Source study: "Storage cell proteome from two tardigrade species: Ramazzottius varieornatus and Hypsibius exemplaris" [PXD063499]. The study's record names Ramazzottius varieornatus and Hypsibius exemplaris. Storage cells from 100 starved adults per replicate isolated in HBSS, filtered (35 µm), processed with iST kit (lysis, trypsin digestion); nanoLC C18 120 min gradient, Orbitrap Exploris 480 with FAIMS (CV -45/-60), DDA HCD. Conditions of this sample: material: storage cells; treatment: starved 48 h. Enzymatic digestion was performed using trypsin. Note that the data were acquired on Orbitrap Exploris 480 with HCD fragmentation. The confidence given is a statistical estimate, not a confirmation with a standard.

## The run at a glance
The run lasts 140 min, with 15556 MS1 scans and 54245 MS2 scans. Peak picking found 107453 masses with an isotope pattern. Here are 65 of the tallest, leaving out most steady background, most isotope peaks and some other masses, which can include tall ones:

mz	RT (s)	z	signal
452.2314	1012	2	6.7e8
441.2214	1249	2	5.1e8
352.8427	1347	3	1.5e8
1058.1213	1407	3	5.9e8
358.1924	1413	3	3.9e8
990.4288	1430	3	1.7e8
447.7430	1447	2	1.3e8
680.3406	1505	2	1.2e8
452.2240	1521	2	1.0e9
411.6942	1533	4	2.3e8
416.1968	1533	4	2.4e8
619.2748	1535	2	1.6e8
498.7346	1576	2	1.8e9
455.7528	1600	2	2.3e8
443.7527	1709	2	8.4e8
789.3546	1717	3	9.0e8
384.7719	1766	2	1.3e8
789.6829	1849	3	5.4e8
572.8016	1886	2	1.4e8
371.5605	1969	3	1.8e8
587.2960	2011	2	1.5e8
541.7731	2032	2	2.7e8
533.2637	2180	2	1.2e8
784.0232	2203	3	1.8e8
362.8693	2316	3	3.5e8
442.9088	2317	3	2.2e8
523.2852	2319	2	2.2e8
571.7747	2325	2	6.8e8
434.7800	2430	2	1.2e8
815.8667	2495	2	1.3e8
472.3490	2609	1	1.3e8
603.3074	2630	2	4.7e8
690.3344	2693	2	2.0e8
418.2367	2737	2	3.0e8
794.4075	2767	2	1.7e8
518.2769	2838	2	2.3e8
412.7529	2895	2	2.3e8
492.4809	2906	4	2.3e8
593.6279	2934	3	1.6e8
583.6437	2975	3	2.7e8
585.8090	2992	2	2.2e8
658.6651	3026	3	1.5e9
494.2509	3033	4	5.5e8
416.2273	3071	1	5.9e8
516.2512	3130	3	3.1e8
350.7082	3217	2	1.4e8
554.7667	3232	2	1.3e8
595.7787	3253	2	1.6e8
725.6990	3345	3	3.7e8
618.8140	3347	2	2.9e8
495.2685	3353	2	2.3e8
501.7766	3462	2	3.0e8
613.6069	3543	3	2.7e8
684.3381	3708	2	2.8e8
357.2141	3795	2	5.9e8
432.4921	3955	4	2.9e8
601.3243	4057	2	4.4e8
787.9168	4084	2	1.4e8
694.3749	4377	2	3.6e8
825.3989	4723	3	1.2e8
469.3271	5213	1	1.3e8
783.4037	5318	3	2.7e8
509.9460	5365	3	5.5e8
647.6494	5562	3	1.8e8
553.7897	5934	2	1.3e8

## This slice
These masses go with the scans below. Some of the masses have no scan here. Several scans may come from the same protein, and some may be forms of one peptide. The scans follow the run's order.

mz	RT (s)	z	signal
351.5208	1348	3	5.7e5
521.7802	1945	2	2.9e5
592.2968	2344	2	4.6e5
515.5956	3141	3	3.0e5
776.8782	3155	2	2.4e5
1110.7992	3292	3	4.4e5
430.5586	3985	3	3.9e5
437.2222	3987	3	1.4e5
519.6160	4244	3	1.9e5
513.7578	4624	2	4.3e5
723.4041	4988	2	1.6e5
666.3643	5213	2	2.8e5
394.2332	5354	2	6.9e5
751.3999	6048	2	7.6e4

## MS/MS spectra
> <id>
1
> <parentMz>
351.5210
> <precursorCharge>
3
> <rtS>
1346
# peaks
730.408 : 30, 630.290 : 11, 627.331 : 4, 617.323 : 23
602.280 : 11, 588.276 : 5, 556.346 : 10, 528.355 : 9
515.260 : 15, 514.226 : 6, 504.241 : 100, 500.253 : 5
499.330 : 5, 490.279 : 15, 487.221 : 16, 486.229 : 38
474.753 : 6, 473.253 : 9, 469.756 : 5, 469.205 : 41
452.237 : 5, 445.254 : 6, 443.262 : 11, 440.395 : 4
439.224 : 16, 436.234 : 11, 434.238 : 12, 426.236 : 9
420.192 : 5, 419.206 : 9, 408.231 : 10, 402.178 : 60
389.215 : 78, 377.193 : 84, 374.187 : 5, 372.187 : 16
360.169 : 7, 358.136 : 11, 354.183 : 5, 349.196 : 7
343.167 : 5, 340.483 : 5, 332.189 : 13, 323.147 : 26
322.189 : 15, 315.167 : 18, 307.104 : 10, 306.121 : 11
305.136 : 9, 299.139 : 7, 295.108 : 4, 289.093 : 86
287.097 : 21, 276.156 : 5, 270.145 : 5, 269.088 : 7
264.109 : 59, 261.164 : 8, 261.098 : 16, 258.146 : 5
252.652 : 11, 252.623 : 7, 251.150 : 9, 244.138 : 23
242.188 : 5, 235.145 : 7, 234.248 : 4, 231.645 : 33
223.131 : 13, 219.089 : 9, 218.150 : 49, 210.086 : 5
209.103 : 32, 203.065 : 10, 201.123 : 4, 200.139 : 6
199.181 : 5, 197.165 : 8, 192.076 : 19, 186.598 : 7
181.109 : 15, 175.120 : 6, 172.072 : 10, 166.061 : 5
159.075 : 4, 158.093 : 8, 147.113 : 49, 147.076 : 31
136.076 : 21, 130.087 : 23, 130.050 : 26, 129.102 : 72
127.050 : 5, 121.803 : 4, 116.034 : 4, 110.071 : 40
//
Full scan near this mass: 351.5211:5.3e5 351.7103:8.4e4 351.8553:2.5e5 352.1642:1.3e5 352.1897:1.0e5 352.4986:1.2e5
Peptide candidates: {"NAHLLDGNAK": 0.99}
Source protein: Glucosamine-6-phosphate isomerase (RvY_02727-1, A0A1D1UKQ6)
Fragment matches: 147.11 (y1), 218.15 (y2), 332.19 (y3), 389.22 (y4), 504.24 (y5), 252.62 (y5²⁺), 617.32 (y6), 730.41 (y7), 434.24 (y8²⁺), 469.76 (y9²⁺), 323.15 (b3), 436.23 (b4), 129.10 (y1-H2O), 130.09 (y1-NH3), 200.14 (y2-H2O), 201.12 (y2-NH3), 315.17 (y3-NH3), 372.19 (y4-NH3), 186.60 (y4-NH3²⁺), 486.23 (y5-H2O), 487.22 (y5-NH3), 305.14 (b3-H2O), 306.12 (b3-NH3), 419.21 (b4-NH3), 158.09 (a2), 287.10 (internal-DGN), 322.19 (internal-AHL), 358.14 (internal-DGNA), 110.07 (immonium H)

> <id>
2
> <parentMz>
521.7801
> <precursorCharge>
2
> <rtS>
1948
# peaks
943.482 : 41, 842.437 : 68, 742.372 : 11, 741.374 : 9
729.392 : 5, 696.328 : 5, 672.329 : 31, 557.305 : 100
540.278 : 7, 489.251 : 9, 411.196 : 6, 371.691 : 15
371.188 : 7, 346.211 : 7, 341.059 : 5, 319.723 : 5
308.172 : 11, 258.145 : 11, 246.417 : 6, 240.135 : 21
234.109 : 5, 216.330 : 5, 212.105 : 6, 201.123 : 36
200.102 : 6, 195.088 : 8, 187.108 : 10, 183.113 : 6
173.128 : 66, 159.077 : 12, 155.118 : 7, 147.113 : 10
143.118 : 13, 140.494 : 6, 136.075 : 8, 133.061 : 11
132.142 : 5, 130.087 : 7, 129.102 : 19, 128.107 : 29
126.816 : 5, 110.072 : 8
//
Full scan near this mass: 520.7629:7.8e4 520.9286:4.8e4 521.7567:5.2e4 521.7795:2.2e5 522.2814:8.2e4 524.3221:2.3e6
Peptide candidates: {"VTGLDPNAQK": 0.99}
Source protein: FAD/NAD(P)-binding domain-containing protein (RvY_13205-1, A0A1D1VVP5)
Fragment matches: 147.11 (y1), 346.21 (y3), 557.31 (y5), 672.33 (y6), 842.44 (y8), 943.48 (y9), 201.12 (b2), 258.15 (b3), 129.10 (y1-H2O), 130.09 (y1-NH3), 540.28 (y5-NH3), 183.11 (b2-H2O), 240.14 (b3-H2O), 173.13 (a2), 159.08 (internal-TG), 200.10 (internal-AQ), 212.11 (internal-PN), 411.20 (internal-PNAQ)

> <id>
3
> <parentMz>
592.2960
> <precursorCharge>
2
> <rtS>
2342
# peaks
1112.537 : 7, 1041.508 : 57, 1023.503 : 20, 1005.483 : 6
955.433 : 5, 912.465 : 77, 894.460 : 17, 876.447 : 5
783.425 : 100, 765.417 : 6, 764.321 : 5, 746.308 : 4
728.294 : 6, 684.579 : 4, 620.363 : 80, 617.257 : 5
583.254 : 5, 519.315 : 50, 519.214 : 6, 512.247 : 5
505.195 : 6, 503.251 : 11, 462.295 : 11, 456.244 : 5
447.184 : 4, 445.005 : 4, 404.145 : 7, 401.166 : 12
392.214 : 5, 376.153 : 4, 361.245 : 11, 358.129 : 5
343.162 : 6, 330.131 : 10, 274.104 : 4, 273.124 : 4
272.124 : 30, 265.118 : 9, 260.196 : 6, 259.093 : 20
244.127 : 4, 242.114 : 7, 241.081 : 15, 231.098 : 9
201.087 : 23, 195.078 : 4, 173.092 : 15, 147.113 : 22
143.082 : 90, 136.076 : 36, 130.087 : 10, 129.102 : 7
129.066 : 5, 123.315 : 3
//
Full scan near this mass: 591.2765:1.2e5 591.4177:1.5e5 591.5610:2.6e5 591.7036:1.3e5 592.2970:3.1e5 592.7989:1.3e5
Peptide candidates: {"AAEEYTGTTIK": 0.99}
Source protein: glutathione transferase (RvY_17337-1, A0A1D1W277)
Fragment matches: 147.11 (y1), 260.20 (y2), 361.25 (y3), 462.30 (y4), 519.32 (y5), 620.36 (y6), 783.43 (y7), 392.21 (y7²⁺), 912.47 (y8), 1041.51 (y9), 1112.54 (y10), 143.08 (b2), 272.12 (b3), 401.17 (b4), 129.10 (y1-H2O), 130.09 (y1-NH3), 765.42 (y7-H2O), 894.46 (y8-H2O), 1023.50 (y9-H2O), 512.25 (y9-H2O²⁺), 244.13 (a3), 173.09 (internal-AE-CO), 201.09 (internal-AE), 231.10 (internal-EE-CO), 241.08 (internal-EE-H2O), 259.09 (internal-EE), 265.12 (internal-YT), 330.13 (internal-AEE), 136.08 (immonium Y)

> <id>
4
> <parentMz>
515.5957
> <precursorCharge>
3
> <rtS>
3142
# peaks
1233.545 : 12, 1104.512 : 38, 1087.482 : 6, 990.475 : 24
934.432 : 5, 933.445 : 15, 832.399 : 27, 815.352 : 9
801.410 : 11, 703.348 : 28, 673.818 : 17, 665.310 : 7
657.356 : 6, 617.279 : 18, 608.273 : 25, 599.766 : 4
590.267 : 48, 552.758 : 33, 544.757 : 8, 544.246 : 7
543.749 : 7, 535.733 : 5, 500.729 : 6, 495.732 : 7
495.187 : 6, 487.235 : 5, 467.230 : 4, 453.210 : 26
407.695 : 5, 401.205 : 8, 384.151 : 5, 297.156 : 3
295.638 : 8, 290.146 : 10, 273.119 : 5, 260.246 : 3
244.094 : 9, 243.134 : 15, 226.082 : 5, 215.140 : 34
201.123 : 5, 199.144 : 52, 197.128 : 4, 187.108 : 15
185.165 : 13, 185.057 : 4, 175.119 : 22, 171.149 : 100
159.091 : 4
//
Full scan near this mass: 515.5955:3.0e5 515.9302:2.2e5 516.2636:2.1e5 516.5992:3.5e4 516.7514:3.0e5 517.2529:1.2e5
Peptide candidates: {"VVLENGTEIHYDR": 0.99}
Source protein: FAD/NAD(P)-binding domain-containing protein (RvY_13205-1, A0A1D1VVP5)
Fragment matches: 175.12 (y1), 290.15 (y2), 453.21 (y3), 590.27 (y4), 295.64 (y4²⁺), 703.35 (y5), 832.40 (y6), 933.45 (y7), 467.23 (y7²⁺), 990.48 (y8), 495.73 (y8²⁺), 1104.51 (y9), 552.76 (y9²⁺), 1233.55 (y10), 617.28 (y10²⁺), 673.82 (y11²⁺), 199.14 (b2), 273.12 (y2-NH3), 407.70 (y6-H2O²⁺), 1087.48 (y9-NH3), 543.75 (y9-H2O²⁺), 544.25 (y9-NH3²⁺), 608.27 (y10-H2O²⁺), 665.31 (y11-NH3²⁺), 171.15 (a2), 215.14 (internal-LE-CO), 226.08 (internal-EN-H2O), 243.13 (internal-LE), 244.09 (internal-EN), 401.21 (internal-GTEI)

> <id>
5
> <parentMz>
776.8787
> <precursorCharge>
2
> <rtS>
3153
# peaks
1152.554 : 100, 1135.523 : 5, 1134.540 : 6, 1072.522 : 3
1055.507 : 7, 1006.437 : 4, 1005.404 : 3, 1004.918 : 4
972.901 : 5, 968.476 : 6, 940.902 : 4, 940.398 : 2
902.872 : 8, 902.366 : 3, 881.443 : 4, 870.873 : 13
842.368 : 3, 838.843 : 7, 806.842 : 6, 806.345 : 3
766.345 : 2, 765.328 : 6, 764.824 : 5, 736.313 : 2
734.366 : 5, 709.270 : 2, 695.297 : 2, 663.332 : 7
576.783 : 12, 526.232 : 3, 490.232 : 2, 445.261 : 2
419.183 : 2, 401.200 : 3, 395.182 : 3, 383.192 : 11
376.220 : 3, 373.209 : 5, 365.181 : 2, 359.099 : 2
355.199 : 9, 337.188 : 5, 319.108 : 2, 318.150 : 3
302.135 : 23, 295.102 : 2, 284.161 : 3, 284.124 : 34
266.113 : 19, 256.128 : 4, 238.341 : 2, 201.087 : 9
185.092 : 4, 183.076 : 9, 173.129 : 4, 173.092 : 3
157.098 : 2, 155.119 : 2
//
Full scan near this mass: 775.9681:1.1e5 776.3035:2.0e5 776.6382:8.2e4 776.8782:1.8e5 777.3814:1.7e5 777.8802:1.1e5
Peptide candidates: {"EATVPSSFAGTETQK": 0.99}
Source protein: FAD/NAD(P)-binding domain-containing protein (RvY_13205-1, A0A1D1VVP5)
Fragment matches: 376.22 (y3), 663.33 (y6), 734.37 (y7), 881.44 (y8), 968.48 (y9), 1055.51 (y10), 1152.55 (y11), 576.78 (y11²⁺), 201.09 (b2), 302.14 (b3), 401.20 (b4), 1134.54 (y11-H2O), 1135.52 (y11-NH3), 183.08 (b2-H2O), 284.12 (b3-H2O), 383.19 (b4-H2O), 173.09 (a2), 373.21 (a4), 157.10 (internal-PS-CO), 185.09 (internal-PS), 284.16 (internal-VPS), 490.23 (internal-PSSFA)

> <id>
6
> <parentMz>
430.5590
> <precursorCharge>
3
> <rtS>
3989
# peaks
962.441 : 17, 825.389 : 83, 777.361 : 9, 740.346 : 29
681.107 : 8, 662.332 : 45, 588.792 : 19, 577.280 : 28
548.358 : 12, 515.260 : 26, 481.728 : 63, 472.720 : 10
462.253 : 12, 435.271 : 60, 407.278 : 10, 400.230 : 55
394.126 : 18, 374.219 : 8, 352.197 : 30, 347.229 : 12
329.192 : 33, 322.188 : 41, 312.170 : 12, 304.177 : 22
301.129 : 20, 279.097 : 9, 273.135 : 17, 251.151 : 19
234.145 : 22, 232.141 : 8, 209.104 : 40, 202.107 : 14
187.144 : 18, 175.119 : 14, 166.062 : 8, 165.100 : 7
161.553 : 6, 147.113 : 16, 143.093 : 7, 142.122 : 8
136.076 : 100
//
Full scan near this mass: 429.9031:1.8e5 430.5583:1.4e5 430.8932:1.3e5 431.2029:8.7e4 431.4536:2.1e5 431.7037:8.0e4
Peptide candidates: {"ITLHYFDAPGR": 0.99}
Source protein: glutathione transferase (RvY_17337-1, A0A1D1W277)
Fragment matches: 175.12 (y1), 232.14 (y2), 329.19 (y3), 165.10 (y3²⁺), 400.23 (y4), 515.26 (y5), 662.33 (y6), 825.39 (y7), 962.44 (y8), 481.73 (y8²⁺), 588.79 (y10²⁺), 312.17 (y3-NH3), 472.72 (y8-H2O²⁺), 187.14 (a2), 251.15 (internal-LH), 273.14 (internal-HY-CO), 301.13 (internal-HY), 352.20 (internal-TLH), 136.08 (immonium Y)

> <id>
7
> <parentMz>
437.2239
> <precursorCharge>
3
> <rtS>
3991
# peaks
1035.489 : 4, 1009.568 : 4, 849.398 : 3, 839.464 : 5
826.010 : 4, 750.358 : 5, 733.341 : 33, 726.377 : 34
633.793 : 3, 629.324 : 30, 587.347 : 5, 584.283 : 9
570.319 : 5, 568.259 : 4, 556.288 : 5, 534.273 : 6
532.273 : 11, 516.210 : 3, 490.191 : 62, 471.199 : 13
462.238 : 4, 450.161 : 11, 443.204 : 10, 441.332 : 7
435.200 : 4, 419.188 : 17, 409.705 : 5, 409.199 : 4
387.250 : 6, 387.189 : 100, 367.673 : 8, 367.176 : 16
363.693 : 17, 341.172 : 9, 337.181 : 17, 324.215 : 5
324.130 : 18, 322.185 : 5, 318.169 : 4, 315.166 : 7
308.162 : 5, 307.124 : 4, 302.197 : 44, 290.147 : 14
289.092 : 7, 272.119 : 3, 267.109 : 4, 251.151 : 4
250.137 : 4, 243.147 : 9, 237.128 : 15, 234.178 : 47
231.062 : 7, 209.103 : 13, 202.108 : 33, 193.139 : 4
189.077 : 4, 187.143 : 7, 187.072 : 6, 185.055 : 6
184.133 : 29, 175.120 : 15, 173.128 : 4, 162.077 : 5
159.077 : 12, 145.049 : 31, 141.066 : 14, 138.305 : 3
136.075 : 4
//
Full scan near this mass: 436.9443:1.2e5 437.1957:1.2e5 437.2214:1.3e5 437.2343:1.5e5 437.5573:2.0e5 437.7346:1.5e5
Peptide candidates: {"FDAHLPPLEDR": 0.99}
Source protein: FAD/NAD(P)-binding domain-containing protein (RvY_13205-1, A0A1D1VVP5)
Fragment matches: 175.12 (y1), 290.15 (y2), 419.19 (y3), 532.27 (y4), 629.32 (y5), 315.17 (y5²⁺), 726.38 (y6), 363.69 (y6²⁺), 839.46 (y7), 471.20 (b4), 584.28 (b5), 341.17 (b6²⁺), 443.20 (a4), 556.29 (a5), 322.19 (internal-AHL), 324.13 (internal-DAH)

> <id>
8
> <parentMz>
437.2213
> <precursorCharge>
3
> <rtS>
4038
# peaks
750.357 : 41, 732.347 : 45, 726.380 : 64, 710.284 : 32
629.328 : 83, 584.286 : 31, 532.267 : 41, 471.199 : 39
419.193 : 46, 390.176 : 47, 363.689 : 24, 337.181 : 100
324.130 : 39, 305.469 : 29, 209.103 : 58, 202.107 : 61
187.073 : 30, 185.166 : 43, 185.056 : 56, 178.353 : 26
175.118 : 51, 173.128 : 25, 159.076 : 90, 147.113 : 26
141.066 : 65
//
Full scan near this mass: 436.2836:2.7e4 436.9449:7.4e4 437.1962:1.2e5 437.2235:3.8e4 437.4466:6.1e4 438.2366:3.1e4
The same precursor as scan 7. Recurring here: that scan's b4, b5, y1, y3, y4, y5, y6 and y6²⁺.
Peptide candidates: {"FDAHLPPLEDR": 0.99}
Source protein: FAD/NAD(P)-binding domain-containing protein (RvY_13205-1, A0A1D1VVP5)
Fragment matches: 175.12 (y1), 419.19 (y3), 532.27 (y4), 629.33 (y5), 726.38 (y6), 363.69 (y6²⁺), 471.20 (b4), 584.29 (b5), 324.13 (internal-DAH)

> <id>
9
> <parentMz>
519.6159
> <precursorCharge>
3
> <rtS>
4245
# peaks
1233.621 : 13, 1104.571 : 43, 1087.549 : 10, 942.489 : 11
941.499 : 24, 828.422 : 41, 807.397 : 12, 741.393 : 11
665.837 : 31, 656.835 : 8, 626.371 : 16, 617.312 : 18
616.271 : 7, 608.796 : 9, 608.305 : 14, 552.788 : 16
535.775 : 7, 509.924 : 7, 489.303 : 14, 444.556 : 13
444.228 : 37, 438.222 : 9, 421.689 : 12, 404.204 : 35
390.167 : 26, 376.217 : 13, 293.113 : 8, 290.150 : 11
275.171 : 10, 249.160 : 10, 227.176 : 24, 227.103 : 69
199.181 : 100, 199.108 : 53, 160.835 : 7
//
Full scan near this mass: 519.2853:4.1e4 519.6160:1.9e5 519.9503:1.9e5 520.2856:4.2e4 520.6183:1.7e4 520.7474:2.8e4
Peptide candidates: {"ILPEYLSDHLTQK": 0.99}
Source protein: FAD/NAD(P)-binding domain-containing protein (RvY_13205-1, A0A1D1VVP5)
Fragment matches: 275.17 (y2), 376.22 (y3), 489.30 (y4), 626.37 (y5), 741.39 (y6), 828.42 (y7), 941.50 (y8), 1104.57 (y9), 552.79 (y9²⁺), 1233.62 (y10), 617.31 (y10²⁺), 665.84 (y11²⁺), 444.23 (y11³⁺), 227.18 (b2), 1087.55 (y9-NH3), 608.31 (y10-H2O²⁺), 608.80 (y10-NH3²⁺), 656.84 (y11-H2O²⁺), 199.18 (a2), 199.11 (internal-PE-CO), 227.10 (internal-PE), 293.11 (internal-EY), 390.17 (internal-PEY)

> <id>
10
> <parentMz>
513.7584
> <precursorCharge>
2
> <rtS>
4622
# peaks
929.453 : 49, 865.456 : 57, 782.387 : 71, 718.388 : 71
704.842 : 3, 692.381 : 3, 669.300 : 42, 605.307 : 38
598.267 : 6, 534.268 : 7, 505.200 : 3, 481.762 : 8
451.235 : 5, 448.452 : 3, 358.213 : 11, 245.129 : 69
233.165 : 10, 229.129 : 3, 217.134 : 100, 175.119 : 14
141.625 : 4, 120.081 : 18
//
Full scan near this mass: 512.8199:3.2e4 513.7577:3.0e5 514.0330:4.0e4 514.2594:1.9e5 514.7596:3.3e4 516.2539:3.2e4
Peptide candidates: {"PFLAM(ox)FER": 0.99}
Source protein: glutathione transferase (RvY_17337-1, A0A1D1W277)
Fragment matches: 175.12 (y1), 451.24 (y3), 598.27 (y4), 669.30 (y5), 782.39 (y6), 929.45 (y7), 245.13 (b2), 358.21 (b3), 534.27 (y4-CH4SO), 605.31 (y5-CH4SO), 718.39 (y6-CH4SO), 865.46 (y7-CH4SO), 217.13 (a2), 481.76 (parent-CH4SO²⁺), 120.08 (immonium F)

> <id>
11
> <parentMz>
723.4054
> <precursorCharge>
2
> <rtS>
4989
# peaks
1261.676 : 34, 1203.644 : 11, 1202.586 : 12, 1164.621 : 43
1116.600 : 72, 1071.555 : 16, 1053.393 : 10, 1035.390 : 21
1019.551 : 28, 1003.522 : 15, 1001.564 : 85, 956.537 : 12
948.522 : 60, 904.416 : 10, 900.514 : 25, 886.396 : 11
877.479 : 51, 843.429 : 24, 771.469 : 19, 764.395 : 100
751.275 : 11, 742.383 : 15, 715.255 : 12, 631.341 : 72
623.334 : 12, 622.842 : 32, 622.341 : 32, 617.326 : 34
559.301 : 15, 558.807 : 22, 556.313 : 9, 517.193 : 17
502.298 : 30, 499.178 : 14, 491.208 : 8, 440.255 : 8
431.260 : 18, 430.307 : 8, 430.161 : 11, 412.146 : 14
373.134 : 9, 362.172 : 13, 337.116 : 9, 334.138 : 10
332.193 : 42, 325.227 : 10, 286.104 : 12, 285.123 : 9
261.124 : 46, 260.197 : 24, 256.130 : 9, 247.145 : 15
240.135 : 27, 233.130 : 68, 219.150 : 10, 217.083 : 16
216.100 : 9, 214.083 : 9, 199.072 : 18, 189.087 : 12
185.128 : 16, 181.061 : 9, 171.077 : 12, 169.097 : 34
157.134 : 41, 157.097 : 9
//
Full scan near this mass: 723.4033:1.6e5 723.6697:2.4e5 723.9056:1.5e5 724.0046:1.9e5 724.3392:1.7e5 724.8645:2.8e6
Peptide candidates: {"ALPYTENGGLAVLK": 0.95}
Source protein: FAD/NAD(P)-binding domain-containing protein (RvY_13205-1, A0A1D1VVP5)
Fragment matches: 260.20 (y2), 771.47 (y8), 900.51 (y9), 1001.56 (y10), 1164.62 (y11), 1261.68 (y12), 631.34 (y12²⁺), 185.13 (b2), 622.34 (y12-H2O²⁺), 886.40 (b9-NH3), 157.13 (a2), 362.17 (internal-PYT), 622.84 (y12-H2O²⁺+i)

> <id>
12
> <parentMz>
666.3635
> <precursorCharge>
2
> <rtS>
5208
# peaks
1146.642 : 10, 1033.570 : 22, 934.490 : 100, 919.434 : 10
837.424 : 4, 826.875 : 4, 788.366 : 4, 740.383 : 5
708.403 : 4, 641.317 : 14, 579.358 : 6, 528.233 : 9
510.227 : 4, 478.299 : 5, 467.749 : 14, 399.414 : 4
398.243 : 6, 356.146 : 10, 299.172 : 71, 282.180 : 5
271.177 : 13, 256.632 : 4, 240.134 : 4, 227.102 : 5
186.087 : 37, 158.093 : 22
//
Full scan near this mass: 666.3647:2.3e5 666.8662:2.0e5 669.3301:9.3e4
Peptide candidates: {"NALVPEETALFK": 0.99}
Source protein: FAD/NAD(P)-binding domain-containing protein (RvY_13205-1, A0A1D1VVP5)
Fragment matches: 478.30 (y4), 579.36 (y5), 708.40 (y6), 837.42 (y7), 934.49 (y8), 467.75 (y8²⁺), 1033.57 (y9), 1146.64 (y10), 186.09 (b2), 299.17 (b3), 398.24 (b4), 158.09 (a2), 271.18 (a3), 227.10 (internal-PE), 356.15 (internal-PEE), 528.23 (internal-PEETA), 641.32 (internal-PEETAL)

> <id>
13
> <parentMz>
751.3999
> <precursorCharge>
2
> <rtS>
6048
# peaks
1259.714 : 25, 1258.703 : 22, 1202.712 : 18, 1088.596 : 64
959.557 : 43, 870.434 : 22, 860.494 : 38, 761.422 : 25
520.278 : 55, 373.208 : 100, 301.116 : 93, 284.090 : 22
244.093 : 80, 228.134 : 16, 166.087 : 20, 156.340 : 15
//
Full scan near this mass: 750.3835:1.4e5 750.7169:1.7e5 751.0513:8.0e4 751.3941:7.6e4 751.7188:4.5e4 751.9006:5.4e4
Peptide candidates: {"DQGLEVVQIFPEK": 0.99}
Source protein: FAD/NAD(P)-binding domain-containing protein (RvY_13205-1, A0A1D1VVP5)
Fragment matches: 373.21 (y3), 520.28 (y4), 761.42 (y6), 860.49 (y7), 959.56 (y8), 1088.60 (y9), 1258.70 (y11), 244.09 (b2), 301.12 (b3), 284.09 (b3-NH3), 228.13 (internal-VQ), 1259.71 (y11+i)

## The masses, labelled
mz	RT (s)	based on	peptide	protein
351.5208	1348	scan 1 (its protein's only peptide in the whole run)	NAHLLDGNAK	Glucosamine-6-phosphate isomerase (A0A1D1UKQ6) (rests on one peptide)
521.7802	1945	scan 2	VTGLDPNAQK	FAD/NAD(P)-binding domain-containing protein (A0A1D1VVP5)
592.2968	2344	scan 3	AAEEYTGTTIK	glutathione transferase (A0A1D1W277)
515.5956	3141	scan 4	VVLENGTEIHYDR	FAD/NAD(P)-binding domain-containing protein (A0A1D1VVP5)
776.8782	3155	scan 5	EATVPSSFAGTETQK	FAD/NAD(P)-binding domain-containing protein (A0A1D1VVP5)
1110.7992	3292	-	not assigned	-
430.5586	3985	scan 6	ITLHYFDAPGR	glutathione transferase (A0A1D1W277)
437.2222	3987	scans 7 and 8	FDAHLPPLEDR	FAD/NAD(P)-binding domain-containing protein (A0A1D1VVP5)
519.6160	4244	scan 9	ILPEYLSDHLTQK	FAD/NAD(P)-binding domain-containing protein (A0A1D1VVP5)
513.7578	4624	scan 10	PFLAM(ox)FER	glutathione transferase (A0A1D1W277)
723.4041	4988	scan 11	ALPYTENGGLAVLK	FAD/NAD(P)-binding domain-containing protein (A0A1D1VVP5)
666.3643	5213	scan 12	NALVPEETALFK	FAD/NAD(P)-binding domain-containing protein (A0A1D1VVP5)
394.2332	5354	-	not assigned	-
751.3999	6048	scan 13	DQGLEVVQIFPEK	FAD/NAD(P)-binding domain-containing protein (A0A1D1VVP5)

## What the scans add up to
- Scans 2, 4, 5, 7, 8, 9, 11, 12 and 13: 8 peptides of FAD/NAD(P)-binding domain-containing protein (RvY_13205-1, A0A1D1VVP5). These scans cover residues 136-146, 152-178, 301-314, 318-340, 410-422 and 428-440 of its 718 residues.
- Scans 3, 6 and 10: 3 peptides of glutathione transferase (RvY_17337-1, A0A1D1W277). These scans cover residues 5-15 and 122-140 of its 207 residues.